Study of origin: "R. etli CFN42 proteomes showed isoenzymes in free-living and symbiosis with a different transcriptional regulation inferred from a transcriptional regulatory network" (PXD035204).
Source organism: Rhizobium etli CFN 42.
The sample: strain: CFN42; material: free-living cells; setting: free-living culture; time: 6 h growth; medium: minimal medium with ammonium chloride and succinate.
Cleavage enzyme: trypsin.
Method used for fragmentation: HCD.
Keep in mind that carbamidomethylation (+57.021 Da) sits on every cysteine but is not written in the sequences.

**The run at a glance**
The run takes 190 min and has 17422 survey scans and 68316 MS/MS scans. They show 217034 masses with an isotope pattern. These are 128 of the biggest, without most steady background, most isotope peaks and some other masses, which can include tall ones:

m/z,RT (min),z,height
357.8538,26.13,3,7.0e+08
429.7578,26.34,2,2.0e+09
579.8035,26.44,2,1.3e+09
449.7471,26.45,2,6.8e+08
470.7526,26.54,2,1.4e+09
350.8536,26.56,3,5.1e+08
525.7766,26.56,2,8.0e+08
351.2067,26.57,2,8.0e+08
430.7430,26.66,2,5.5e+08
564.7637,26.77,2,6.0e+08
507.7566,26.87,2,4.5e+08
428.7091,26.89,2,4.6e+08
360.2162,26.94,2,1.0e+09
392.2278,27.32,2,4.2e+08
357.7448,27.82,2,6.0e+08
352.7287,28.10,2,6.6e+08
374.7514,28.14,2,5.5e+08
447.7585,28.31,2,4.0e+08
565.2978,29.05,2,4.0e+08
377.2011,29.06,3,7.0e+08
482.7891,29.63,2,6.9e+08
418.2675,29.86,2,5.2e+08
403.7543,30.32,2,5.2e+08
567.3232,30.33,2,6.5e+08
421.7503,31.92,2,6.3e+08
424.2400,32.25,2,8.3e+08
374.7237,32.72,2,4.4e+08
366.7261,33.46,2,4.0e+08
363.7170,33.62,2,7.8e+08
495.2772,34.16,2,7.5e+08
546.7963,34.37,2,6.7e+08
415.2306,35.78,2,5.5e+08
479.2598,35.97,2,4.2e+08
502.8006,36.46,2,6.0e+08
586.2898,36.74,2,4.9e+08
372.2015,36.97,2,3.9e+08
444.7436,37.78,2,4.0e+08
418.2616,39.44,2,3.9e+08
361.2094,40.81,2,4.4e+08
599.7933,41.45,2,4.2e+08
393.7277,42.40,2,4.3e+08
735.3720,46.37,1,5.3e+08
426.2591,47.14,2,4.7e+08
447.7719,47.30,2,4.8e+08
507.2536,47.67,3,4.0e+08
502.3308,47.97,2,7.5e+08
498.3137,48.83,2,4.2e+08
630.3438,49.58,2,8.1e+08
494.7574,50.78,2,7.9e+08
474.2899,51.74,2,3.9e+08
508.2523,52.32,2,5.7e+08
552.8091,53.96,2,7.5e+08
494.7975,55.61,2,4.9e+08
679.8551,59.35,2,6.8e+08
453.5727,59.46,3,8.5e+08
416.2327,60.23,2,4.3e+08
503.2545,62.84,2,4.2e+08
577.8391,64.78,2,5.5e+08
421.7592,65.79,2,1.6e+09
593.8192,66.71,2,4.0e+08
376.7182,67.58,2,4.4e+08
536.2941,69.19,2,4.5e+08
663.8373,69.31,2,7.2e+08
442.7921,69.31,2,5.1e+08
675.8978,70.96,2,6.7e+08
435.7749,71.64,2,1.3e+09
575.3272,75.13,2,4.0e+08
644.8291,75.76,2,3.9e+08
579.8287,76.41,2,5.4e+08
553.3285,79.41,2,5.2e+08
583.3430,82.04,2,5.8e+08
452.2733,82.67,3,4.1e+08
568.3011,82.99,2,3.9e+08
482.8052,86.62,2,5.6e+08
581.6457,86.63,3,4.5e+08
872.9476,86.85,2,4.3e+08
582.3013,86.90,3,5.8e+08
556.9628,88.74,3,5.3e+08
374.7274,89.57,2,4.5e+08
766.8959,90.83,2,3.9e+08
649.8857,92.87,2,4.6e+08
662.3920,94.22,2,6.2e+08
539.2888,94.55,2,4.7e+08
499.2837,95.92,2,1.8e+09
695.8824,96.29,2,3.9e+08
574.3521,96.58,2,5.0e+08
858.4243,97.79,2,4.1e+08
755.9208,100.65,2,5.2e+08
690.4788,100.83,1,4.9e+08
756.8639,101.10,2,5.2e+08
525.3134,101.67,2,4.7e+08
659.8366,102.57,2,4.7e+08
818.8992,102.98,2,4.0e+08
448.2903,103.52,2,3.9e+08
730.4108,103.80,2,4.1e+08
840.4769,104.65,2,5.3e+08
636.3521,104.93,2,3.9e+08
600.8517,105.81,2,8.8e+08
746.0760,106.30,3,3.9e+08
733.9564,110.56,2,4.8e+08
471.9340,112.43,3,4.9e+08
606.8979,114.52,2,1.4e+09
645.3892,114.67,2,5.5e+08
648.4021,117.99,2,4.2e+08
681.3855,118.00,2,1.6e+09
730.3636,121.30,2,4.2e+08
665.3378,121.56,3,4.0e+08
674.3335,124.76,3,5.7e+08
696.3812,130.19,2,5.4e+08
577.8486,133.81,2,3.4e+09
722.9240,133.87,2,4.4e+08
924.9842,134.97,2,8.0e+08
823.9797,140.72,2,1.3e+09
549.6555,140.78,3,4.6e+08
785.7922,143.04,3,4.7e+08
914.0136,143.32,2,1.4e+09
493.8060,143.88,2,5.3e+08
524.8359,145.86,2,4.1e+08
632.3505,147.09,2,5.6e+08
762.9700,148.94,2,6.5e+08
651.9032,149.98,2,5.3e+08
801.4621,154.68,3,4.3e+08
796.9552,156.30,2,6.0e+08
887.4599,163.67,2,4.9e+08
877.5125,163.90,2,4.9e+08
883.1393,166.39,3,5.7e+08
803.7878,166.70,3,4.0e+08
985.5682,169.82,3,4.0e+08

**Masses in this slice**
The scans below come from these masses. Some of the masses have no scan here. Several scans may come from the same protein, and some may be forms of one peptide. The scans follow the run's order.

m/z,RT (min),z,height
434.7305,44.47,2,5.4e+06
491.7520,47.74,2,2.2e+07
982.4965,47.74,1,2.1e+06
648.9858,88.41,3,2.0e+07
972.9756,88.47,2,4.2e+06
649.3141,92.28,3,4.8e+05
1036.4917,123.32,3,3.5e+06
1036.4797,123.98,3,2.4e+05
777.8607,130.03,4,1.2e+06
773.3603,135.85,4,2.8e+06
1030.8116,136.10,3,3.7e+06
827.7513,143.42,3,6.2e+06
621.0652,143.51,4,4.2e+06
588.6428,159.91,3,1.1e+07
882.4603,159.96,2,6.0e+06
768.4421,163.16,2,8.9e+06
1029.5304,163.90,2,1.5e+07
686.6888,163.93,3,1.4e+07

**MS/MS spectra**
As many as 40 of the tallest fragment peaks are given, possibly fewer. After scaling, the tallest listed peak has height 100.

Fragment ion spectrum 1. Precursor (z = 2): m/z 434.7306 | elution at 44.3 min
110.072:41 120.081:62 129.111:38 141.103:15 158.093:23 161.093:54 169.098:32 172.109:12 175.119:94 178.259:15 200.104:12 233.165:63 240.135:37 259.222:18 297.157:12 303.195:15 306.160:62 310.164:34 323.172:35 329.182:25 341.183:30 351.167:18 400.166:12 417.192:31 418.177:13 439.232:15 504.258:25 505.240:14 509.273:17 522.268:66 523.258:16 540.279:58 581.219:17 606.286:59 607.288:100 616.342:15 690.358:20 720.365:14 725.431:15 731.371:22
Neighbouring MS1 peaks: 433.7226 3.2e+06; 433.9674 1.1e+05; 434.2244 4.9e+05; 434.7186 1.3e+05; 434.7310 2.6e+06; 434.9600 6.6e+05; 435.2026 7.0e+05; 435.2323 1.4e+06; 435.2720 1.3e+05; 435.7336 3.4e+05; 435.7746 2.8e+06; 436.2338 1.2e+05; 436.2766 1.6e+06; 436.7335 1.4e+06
Ions assigned: 161.093 -> y2, 329.182 -> y4, 200.104 -> b2, 297.157 -> b3, 439.232 -> b5, 540.279 -> b6, 351.167 -> b4-NH3, 522.268 -> b6-H2O, 523.258 -> b6-NH3, 690.358 -> b8-H2O, 172.109 -> a2, 240.135 -> int. APA, 341.183 -> int. PAAT, 509.273 -> int. PAATPA
Best hit: QAPAATPAAA
Confidence: probable, 85%
Protein: Hypothetical conserved protein (RHE_CH01905, Q2K8Z5)

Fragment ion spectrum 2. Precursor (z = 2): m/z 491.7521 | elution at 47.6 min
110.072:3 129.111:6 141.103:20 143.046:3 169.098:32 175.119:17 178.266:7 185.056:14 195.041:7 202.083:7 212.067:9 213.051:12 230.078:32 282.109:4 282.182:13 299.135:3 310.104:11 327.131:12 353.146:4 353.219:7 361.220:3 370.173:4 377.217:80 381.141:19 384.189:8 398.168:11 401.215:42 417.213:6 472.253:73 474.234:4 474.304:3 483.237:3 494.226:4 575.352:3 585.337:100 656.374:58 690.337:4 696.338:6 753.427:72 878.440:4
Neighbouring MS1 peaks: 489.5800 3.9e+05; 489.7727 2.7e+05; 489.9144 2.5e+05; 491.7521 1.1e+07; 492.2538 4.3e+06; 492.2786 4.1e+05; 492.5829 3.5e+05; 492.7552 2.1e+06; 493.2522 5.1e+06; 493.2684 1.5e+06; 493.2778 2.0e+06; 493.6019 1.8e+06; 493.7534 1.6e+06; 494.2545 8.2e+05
Ions assigned: 175.119 -> y1, 401.215 -> y3, 472.253 -> y4, 585.337 -> y5, 656.374 -> y6, 753.427 -> y7, 377.217 -> y7 2+, 230.078 -> b2, 327.131 -> b3, 398.168 -> b4, 384.189 -> y3-NH3, 212.067 -> b2-H2O, 213.051 -> b2-NH3, 310.104 -> b3-NH3, 381.141 -> b4-NH3, 494.226 -> b5-NH3, 202.083 -> a2, 299.135 -> a3, 370.173 -> a4, 483.237 -> precursor-NH3 2+, 141.103 -> int. PA-CO, 169.098 -> int. PA, 282.182 -> int. PAL, 353.219 -> int. PALA
Best hit: DNPALAPER
Confidence: confident, 99%
Protein: Alpha-glucosidase protein (aglA, Q2KCC1)

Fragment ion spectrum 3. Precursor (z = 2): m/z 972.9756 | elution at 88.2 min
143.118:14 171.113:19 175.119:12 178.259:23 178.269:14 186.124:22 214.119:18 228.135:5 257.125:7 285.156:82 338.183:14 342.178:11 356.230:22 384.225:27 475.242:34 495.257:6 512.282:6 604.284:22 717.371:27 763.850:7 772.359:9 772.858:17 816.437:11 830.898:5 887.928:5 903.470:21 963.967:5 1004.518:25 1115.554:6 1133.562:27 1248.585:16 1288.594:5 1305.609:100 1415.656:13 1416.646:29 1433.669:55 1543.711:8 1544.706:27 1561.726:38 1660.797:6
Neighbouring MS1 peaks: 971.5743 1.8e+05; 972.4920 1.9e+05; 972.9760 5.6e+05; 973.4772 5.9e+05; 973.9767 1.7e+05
Ions assigned: 175.119 -> y1, 338.183 -> y2, 475.242 -> y3, 604.284 -> y4, 717.371 -> y5, 816.437 -> y6, 903.470 -> y7, 1004.518 -> y8, 1133.562 -> y9, 1248.585 -> y10, 1305.609 -> y11, 1433.669 -> y12, 1561.726 -> y13, 1660.797 -> y14, 830.898 -> y14 2+, 887.928 -> y15 2+, 171.113 -> b2, 285.156 -> b3, 384.225 -> b4, 512.282 -> b5, 1115.554 -> y9-H2O, 1288.594 -> y11-NH3, 1415.656 -> y12-H2O, 1416.646 -> y12-NH3, 1543.711 -> y13-H2O, 1544.706 -> y13-NH3, 772.359 -> y13-H2O 2+, 772.858 -> y13-NH3 2+, 495.257 -> b5-NH3, 143.118 -> a2, 356.230 -> a4, 963.967 -> precursor-H2O 2+, 186.124 -> int. VN-CO, 214.119 -> int. VN, 228.135 -> int. VQ, 257.125 -> int. QQ, 342.178 -> int. NVQ
Best hit: AVNVQQGDETSVLEHYR
Confidence: confident, 99%
Protein: Alpha-glucosidase protein (aglA, Q2KCC1)

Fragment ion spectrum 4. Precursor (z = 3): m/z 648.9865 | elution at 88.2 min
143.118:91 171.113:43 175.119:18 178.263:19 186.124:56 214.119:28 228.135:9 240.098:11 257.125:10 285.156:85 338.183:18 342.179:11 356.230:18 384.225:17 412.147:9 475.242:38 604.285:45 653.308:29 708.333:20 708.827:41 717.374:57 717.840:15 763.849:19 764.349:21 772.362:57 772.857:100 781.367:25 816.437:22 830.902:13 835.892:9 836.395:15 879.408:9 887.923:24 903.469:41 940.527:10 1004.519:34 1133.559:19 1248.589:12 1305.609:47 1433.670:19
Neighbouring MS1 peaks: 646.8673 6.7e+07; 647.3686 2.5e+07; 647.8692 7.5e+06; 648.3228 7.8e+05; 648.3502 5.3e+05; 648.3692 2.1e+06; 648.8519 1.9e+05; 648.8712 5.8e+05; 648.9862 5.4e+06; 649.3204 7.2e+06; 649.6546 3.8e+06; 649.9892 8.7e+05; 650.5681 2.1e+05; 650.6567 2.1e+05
Same neutral mass as scan 3, in a different charge state and at about the same time. Shared peaks include scan 3's y7, y8, y9, y10, y11, y12, y14 2+ and y15 2+.
Ions assigned: 175.119 -> y1, 338.183 -> y2, 475.242 -> y3, 604.285 -> y4, 717.374 -> y5, 816.437 -> y6, 903.469 -> y7, 1004.519 -> y8, 1133.559 -> y9, 1248.589 -> y10, 1305.609 -> y11, 653.308 -> y11 2+, 1433.670 -> y12, 781.367 -> y13 2+, 830.902 -> y14 2+, 887.923 -> y15 2+, 171.113 -> b2, 285.156 -> b3, 384.225 -> b4, 708.333 -> y12-H2O 2+, 708.827 -> y12-NH3 2+, 772.362 -> y13-H2O 2+, 772.857 -> y13-NH3 2+, 879.408 -> y15-NH3 2+, 143.118 -> a2, 356.230 -> a4, 186.124 -> int. VN-CO, 214.119 -> int. VN, 228.135 -> int. VQ, 257.125 -> int. QQ, 342.179 -> int. NVQ
Best hit: AVNVQQGDETSVLEHYR
Confidence: confident, 99%
Protein: Alpha-glucosidase protein (aglA, Q2KCC1)

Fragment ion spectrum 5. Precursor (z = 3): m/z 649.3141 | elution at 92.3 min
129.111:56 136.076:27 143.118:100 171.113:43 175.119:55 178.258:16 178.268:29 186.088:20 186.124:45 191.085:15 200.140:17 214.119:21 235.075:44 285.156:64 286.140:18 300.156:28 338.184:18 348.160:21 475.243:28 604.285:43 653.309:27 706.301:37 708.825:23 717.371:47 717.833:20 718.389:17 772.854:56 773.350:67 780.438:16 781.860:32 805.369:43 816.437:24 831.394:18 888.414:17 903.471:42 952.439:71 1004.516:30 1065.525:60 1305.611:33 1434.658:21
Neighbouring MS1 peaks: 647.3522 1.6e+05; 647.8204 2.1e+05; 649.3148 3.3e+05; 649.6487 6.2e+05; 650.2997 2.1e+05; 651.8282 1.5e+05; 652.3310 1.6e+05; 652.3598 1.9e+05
Relative to scan 4, this peptide measures about 0.98 Da heavier. Shared peaks include scan 4's y3, y4, y5, y6, y7, y8, y11 and y11 2+. Shifted by that mass, divided by the ion's charge: that scan's y12 to 1434.658, y13 2+ to 781.860, y14 2+ to 831.394, y15 2+ to 888.414.
Ions assigned: 175.119 -> y1, 338.184 -> y2, 475.243 -> y3, 604.285 -> y4, 717.371 -> y5, 816.437 -> y6, 903.471 -> y7, 1004.516 -> y8, 1305.611 -> y11, 653.309 -> y11 2+, 1434.658 -> y12, 717.833 -> y12 2+, 781.860 -> y13 2+, 831.394 -> y14 2+, 888.414 -> y15 2+, 171.113 -> b2, 285.156 -> b3, 708.825 -> y12-H2O 2+, 772.854 -> y13-H2O 2+, 773.350 -> y13-NH3 2+, 143.118 -> a2, 186.124 -> int. VN-CO, 214.119 -> int. VN, 136.076 -> imm(Y)
Best hit: AVNVQQ[Deamidated]GDETSVLEHYR
Confidence: confident, 98%
Protein: Alpha-glucosidase protein (aglA, Q2KCC1)

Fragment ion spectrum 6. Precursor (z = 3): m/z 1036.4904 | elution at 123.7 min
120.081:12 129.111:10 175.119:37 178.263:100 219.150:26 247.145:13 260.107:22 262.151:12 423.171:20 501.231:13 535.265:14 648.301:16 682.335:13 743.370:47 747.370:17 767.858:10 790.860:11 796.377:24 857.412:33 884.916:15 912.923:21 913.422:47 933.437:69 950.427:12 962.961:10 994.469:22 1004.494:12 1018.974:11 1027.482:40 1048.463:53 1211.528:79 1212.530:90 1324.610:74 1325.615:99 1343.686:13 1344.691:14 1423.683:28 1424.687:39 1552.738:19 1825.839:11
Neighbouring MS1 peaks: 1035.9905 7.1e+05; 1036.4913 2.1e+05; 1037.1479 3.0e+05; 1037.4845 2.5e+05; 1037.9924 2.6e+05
Ions assigned: 175.119 -> y1, 743.370 -> y6, 857.412 -> y7, 994.469 -> y8, 790.860 -> y13 2+, 260.107 -> b2, 423.171 -> b3, 950.427 -> b7, 1048.463 -> b17-NH3 2+, 120.081 -> imm(F)
Best hit: MQYYLHNFLTSQPDM[Oxidation]NLHNPEVQDR via the M+1 peak
Confidence: probable, 85%
Protein: Alpha-glucosidase protein (aglA, Q2KCC1)

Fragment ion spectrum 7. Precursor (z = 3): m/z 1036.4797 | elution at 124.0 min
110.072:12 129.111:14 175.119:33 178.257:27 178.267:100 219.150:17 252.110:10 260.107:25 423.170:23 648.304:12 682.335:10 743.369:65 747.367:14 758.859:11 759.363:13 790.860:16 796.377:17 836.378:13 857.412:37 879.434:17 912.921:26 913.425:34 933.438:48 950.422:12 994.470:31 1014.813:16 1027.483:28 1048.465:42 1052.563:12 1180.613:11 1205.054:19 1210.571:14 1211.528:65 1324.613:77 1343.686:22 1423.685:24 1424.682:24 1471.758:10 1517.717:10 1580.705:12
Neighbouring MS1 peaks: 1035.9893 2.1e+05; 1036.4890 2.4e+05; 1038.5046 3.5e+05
Ions assigned: 175.119 -> y1, 743.369 -> y6, 857.412 -> y7, 994.470 -> y8, 1580.705 -> y13, 790.860 -> y13 2+, 260.107 -> b2, 423.170 -> b3, 836.378 -> b6, 950.422 -> b7, 1210.571 -> b9, 758.859 -> y13-CH4SO 2+, 1048.465 -> b17-NH3 2+, 1014.813 -> precursor-CH4SO 3+, 110.072 -> imm(H), 759.363 -> y13-CH4SO 2+ M+1
Best hit: MQYYLHNFLTSQPDM[Oxidation]NLHNPEVQDR via the M+1 peak
Confidence: probable, 90%
Protein: Alpha-glucosidase protein (aglA, Q2KCC1)

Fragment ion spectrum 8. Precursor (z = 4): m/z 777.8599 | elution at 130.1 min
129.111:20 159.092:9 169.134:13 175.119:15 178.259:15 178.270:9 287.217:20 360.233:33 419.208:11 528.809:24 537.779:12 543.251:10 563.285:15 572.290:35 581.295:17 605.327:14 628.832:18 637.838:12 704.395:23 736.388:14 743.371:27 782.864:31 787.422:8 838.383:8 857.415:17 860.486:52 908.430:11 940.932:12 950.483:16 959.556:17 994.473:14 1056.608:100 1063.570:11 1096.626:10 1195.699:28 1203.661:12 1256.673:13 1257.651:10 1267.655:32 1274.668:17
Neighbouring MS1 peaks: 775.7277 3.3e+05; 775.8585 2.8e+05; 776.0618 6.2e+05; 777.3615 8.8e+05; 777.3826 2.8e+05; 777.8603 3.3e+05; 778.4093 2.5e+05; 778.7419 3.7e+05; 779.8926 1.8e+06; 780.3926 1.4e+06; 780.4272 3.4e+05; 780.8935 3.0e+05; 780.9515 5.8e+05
Ions assigned: 175.119 -> y1, 743.371 -> y6, 857.415 -> y7, 994.473 -> y8, 782.864 -> y13 2+, 940.932 -> y16 2+, 838.383 -> y14-NH3 2+
Best hit: M[Oxidation]QYYLHNFLTSQPDMNLHNPEVQDR via the M+2 peak
Confidence: likely, 80%
Alternative assignments: M[Oxidation]QYYLHN[Deamidated]FLTSQPDMNLHNPEVQDR via the M+1 peak (unlikely, 10%)
The 1 Da shift has two readings: isotope or deamidation.
Protein: Alpha-glucosidase protein (aglA, Q2KCC1)

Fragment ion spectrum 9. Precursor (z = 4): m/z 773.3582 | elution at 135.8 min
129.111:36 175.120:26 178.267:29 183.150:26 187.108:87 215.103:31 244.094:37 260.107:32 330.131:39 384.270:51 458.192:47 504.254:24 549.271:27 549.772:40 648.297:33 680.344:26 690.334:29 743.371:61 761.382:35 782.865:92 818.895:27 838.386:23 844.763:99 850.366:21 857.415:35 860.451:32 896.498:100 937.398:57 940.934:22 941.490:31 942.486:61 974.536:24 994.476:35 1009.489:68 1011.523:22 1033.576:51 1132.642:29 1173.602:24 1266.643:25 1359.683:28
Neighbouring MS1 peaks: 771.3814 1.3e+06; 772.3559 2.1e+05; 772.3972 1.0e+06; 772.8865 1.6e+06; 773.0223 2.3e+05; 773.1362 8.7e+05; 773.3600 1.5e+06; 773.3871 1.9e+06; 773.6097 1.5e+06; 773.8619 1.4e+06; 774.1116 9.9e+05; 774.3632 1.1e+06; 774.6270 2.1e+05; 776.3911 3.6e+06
Ions assigned: 175.120 -> y1, 743.371 -> y6, 857.415 -> y7, 994.476 -> y8, 782.865 -> y13 2+, 940.934 -> y16 2+, 260.107 -> b2, 838.386 -> y14-NH3 2+
Best hit: MQYYLHNFLTSQPDMNLHNPEVQDR
Confidence: probable, 90%
Protein: Alpha-glucosidase protein (aglA, Q2KCC1)

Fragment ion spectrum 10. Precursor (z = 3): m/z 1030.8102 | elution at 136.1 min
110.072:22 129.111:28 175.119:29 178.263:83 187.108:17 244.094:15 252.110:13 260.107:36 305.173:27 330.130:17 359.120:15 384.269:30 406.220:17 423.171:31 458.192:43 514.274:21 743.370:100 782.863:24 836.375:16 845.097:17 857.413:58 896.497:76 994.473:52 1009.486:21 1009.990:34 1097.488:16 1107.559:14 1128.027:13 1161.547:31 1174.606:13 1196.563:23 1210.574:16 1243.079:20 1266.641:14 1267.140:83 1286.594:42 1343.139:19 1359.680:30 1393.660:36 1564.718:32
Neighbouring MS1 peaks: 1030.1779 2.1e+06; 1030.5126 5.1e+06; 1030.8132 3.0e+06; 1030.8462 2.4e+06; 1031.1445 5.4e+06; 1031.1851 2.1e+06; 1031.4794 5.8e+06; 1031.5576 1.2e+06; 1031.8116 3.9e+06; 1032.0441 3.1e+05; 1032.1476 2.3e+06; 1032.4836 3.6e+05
Same neutral mass as scan 9, in a different charge state and at about the same time. The peaks in common include that scan's b2, y1, y6, y7, y8 and y13 2+.
Ions assigned: 175.119 -> y1, 743.370 -> y6, 857.413 -> y7, 994.473 -> y8, 1107.559 -> y9, 1564.718 -> y13, 782.863 -> y13 2+, 1128.027 -> y19 2+, 1196.563 -> y20 2+, 260.107 -> b2, 423.171 -> b3, 836.375 -> b6, 1097.488 -> b8, 1210.574 -> b9, 110.072 -> imm(H)
Best hit: MQYYLHNFLTSQPDMNLHNPEVQDR
Confidence: confident, 99%
Protein: Alpha-glucosidase protein (aglA, Q2KCC1)

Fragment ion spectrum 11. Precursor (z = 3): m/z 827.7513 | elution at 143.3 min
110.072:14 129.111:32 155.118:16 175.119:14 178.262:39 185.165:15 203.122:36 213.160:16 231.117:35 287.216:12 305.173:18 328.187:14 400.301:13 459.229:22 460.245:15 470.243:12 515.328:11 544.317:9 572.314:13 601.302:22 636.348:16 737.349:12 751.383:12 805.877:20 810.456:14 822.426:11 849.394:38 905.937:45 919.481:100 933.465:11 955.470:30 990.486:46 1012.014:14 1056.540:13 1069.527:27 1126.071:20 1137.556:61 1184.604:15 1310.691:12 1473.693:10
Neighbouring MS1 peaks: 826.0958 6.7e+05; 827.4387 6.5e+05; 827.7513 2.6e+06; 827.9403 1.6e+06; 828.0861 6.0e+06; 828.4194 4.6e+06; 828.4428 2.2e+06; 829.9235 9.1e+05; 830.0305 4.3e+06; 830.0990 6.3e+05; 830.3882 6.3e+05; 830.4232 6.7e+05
Ions assigned: 175.119 -> y1, 636.348 -> y5, 822.426 -> y6, 919.481 -> y7, 460.245 -> y7 2+, 1056.540 -> y8, 1184.604 -> y9, 1473.693 -> y12, 737.349 -> y12 2+, 805.877 -> y13 2+, 849.394 -> y14 2+, 905.937 -> y15 2+, 955.470 -> y16 2+, 1012.014 -> y17 2+, 1069.527 -> y18 2+, 1126.071 -> y19 2+, 231.117 -> b2, 459.229 -> b4, 572.314 -> b5, 203.122 -> a2, 544.317 -> a5, 185.165 -> int. LV-CO, 213.160 -> int. LV, 328.187 -> int. DLV, 110.072 -> imm(H)
Best hit: VMIDLVISHSSDQHPWFVQSR
Confidence: confident, 99%
Protein: Alpha-glucosidase protein (aglA, Q2KCC1)

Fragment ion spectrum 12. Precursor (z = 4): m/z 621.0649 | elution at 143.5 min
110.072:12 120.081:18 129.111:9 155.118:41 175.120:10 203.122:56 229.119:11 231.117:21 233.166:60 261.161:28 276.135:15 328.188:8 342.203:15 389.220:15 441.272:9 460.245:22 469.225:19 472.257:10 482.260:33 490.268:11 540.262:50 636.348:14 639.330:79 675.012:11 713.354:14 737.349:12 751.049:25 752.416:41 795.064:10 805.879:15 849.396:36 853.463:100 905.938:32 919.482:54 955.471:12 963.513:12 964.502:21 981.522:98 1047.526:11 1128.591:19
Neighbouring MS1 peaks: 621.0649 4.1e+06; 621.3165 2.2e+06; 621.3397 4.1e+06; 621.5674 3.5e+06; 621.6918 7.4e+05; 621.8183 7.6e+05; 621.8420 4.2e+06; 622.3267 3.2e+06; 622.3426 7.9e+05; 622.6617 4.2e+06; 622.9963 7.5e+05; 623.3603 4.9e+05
Same neutral mass as scan 11, in a different charge state and at about the same time. Recurring here: that scan's y5, y7, y7 2+, y12 2+, y13 2+, y14 2+, y15 2+ and y16 2+.
Ions assigned: 175.120 -> y1, 636.348 -> y5, 919.482 -> y7, 460.245 -> y7 2+, 737.349 -> y12 2+, 805.879 -> y13 2+, 849.396 -> y14 2+, 905.938 -> y15 2+, 955.471 -> y16 2+, 675.012 -> y17 3+, 751.049 -> y19 3+, 231.117 -> b2, 713.354 -> b13 2+, 472.257 -> y4-NH3, 203.122 -> a2, 328.188 -> int. DLV, 342.203 -> int. IDL, 441.272 -> int. IDLV, 110.072 -> imm(H), 120.081 -> imm(F)
Best hit: VMIDLVISHSSDQHPWFVQSR
Confidence: confident, 99%
Protein: Alpha-glucosidase protein (aglA, Q2KCC1)
Further peaks fit a co-eluting peptide: IFQTLVAYMR [z=2] - 261.161 -> b2, 389.220 -> b3, 469.225 -> y3, 490.268 -> b4, 540.262 -> y4, 639.330 -> y5, 752.416 -> y6, 853.463 -> y7, 981.522 -> y8, 1128.591 -> y9

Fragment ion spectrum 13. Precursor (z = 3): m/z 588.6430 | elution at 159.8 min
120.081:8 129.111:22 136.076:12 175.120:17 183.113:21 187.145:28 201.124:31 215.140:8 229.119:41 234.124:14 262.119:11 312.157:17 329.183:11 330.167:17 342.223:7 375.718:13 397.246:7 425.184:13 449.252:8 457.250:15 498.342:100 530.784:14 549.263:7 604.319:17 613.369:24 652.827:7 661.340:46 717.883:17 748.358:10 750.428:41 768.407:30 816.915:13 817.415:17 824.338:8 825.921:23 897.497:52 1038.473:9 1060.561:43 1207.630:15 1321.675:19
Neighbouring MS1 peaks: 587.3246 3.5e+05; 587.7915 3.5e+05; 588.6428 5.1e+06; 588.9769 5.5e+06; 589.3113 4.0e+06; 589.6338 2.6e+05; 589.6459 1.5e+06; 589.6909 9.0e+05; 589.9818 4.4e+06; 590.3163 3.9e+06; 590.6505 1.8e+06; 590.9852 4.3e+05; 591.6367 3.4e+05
Ions assigned: 175.120 -> y1, 498.342 -> y4, 613.369 -> y5, 750.428 -> y6, 375.718 -> y6 2+, 897.497 -> y7, 449.252 -> y7 2+, 1060.561 -> y8, 530.784 -> y8 2+, 1207.630 -> y9, 604.319 -> y9 2+, 1321.675 -> y10, 661.340 -> y10 2+, 717.883 -> y11 2+, 768.407 -> y12 2+, 825.921 -> y13 2+, 229.119 -> b2, 330.167 -> b3, 652.827 -> y10-NH3 2+, 816.915 -> y13-H2O 2+, 817.415 -> y13-NH3 2+, 312.157 -> b3-H2O, 201.124 -> a2, 187.145 -> int. TI-CO, 215.140 -> int. TI, 234.124 -> int. NF-CO, 262.119 -> int. NF, 329.183 -> int. TIN, 425.184 -> int. NFY, 120.081 -> imm(F), 136.076 -> imm(Y)
Best hit: LDTINFYFHDPLLR
Confidence: confident, 99%
Protein: Alpha-glucosidase protein (aglA, Q2KCC1)

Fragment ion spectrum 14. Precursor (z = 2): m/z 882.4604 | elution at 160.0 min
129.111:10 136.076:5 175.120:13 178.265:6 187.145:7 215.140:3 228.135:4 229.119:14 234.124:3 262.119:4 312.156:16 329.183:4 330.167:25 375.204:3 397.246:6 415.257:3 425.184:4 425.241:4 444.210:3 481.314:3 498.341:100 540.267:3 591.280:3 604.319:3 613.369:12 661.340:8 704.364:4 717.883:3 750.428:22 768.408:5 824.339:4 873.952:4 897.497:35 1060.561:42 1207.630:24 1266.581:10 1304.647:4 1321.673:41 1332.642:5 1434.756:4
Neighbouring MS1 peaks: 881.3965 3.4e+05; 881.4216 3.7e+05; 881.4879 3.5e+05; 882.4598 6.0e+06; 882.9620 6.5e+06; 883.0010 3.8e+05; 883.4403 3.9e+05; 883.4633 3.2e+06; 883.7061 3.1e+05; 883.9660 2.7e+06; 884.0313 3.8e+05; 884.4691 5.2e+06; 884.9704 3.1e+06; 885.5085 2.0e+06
The same neutral mass as scan 13, in a different charge state and at about the same time. Recurring here: scan 13's y7, y8, y9, y9 2+, y10, y10 2+, y11 2+ and y12 2+.
Ions assigned: 175.120 -> y1, 498.341 -> y4, 613.369 -> y5, 750.428 -> y6, 897.497 -> y7, 1060.561 -> y8, 1207.630 -> y9, 604.319 -> y9 2+, 1321.673 -> y10, 661.340 -> y10 2+, 1434.756 -> y11, 717.883 -> y11 2+, 768.408 -> y12 2+, 229.119 -> b2, 330.167 -> b3, 704.364 -> b6, 1266.581 -> b10, 481.314 -> y4-NH3, 1304.647 -> y10-NH3, 312.156 -> b3-H2O, 425.241 -> b4-H2O, 540.267 -> b5-NH3, 873.952 -> precursor-NH3 2+, 187.145 -> int. TI-CO, 215.140 -> int. TI, 228.135 -> int. IN, 234.124 -> int. NF-CO, 262.119 -> int. NF, 329.183 -> int. TIN, 375.204 -> int. INF, 425.184 -> int. NFY, 444.210 -> int. DTIN, 136.076 -> imm(Y)
Best hit: LDTINFYFHDPLLR
Confidence: confident, 99%
Protein: Alpha-glucosidase protein (aglA, Q2KCC1)

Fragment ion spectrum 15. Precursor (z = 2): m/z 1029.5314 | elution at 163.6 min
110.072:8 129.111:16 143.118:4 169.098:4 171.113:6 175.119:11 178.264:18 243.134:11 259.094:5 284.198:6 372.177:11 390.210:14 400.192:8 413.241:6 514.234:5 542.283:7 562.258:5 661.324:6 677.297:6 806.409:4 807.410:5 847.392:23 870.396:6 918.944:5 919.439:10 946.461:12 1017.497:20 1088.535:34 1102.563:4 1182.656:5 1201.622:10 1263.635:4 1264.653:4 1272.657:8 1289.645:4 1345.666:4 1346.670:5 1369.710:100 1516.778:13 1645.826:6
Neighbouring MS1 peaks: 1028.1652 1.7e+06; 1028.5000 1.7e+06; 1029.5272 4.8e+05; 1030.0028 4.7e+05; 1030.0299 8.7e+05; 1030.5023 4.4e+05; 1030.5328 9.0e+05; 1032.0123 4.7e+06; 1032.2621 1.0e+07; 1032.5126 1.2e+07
Ions assigned: 175.119 -> y1, 390.210 -> y3, 562.258 -> y5, 661.324 -> y6, 847.392 -> y8, 946.461 -> y9, 1017.497 -> y10, 1088.535 -> y11, 1201.622 -> y12, 1272.657 -> y13, 1369.710 -> y14, 1516.778 -> y15, 1645.826 -> y16, 171.113 -> b2, 284.198 -> b3, 413.241 -> b4, 542.283 -> b5, 143.118 -> a2, 169.098 -> int. PA, 243.134 -> int. LE, 259.094 -> int. EE, 372.177 -> int. LEE
Best hit: AVLEEFPAIAAVGEVGDSQR
Confidence: confident, 99%
Protein: Alpha-glucosidase protein (aglA, Q2KCC1)

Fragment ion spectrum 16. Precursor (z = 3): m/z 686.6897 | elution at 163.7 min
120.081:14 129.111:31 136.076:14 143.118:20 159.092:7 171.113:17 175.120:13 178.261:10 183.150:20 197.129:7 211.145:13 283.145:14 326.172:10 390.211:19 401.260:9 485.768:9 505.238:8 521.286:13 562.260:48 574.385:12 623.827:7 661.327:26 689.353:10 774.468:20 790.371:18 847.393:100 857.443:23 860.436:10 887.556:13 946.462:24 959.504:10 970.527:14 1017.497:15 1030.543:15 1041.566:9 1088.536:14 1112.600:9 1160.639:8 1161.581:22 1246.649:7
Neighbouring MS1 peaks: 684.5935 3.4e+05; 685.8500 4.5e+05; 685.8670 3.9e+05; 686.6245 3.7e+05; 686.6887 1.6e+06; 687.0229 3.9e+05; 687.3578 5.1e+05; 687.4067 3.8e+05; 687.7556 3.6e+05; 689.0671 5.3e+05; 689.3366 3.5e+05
Same neutral mass as scan 15, at another charge and at about the same time. Shared peaks include scan 15's y1, y3, y5, y6, y8, y9, y10 and y11.
Ions assigned: 175.120 -> y1, 390.211 -> y3, 505.238 -> y4, 562.260 -> y5, 661.327 -> y6, 790.371 -> y7, 847.393 -> y8, 946.462 -> y9, 1017.497 -> y10, 1088.536 -> y11, 171.113 -> b2, 689.353 -> b6, 857.443 -> b8, 970.527 -> b9, 1041.566 -> b10, 1112.600 -> b11, 143.118 -> a2, 120.081 -> imm(F)
Best hit: AVLEEFPAIAAVGEVGDSQR
Confidence: confident, 99%
Protein: Alpha-glucosidase protein (aglA, Q2KCC1)

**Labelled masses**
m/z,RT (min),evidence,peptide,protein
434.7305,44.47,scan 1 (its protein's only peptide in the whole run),QAPAATPAAA,Hypothetical conserved protein (Q2K8Z5) (rests on one peptide)
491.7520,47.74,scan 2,DNPALAPER,aglA
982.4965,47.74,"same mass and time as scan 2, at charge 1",DNPALAPER,aglA
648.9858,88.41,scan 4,AVNVQQGDETSVLEHYR,aglA
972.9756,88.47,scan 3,AVNVQQGDETSVLEHYR,aglA
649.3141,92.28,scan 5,AVNVQQ[Deamidated]GDETSVLEHYR,aglA
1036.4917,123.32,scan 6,MQYYLHNFLTSQPDM[Oxidation]NLHNPEVQDR via the M+1 peak,aglA
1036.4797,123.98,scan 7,MQYYLHNFLTSQPDM[Oxidation]NLHNPEVQDR via the M+1 peak,aglA
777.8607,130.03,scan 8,M[Oxidation]QYYLHNFLTSQPDMNLHNPEVQDR via the M+2 peak (uncertain),aglA
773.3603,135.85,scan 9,MQYYLHNFLTSQPDMNLHNPEVQDR,aglA
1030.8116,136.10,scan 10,MQYYLHNFLTSQPDMNLHNPEVQDR,aglA
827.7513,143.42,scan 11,VMIDLVISHSSDQHPWFVQSR,aglA
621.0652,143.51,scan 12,VMIDLVISHSSDQHPWFVQSR,aglA
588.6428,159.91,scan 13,LDTINFYFHDPLLR,aglA
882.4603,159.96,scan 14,LDTINFYFHDPLLR,aglA
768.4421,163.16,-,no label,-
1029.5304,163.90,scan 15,AVLEEFPAIAAVGEVGDSQR,aglA
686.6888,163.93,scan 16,AVLEEFPAIAAVGEVGDSQR,aglA

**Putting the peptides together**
- Scans 2, 3, 4, 5, 6, 7, 8, 9, 10, 11, 12, 13, 14, 15 and 16: 6 peptides of Alpha-glucosidase protein (aglA, Q2KCC1). These scans cover residues 105-125, 167-191, 209-231, 266-285 and 446-462 of its 550 residues.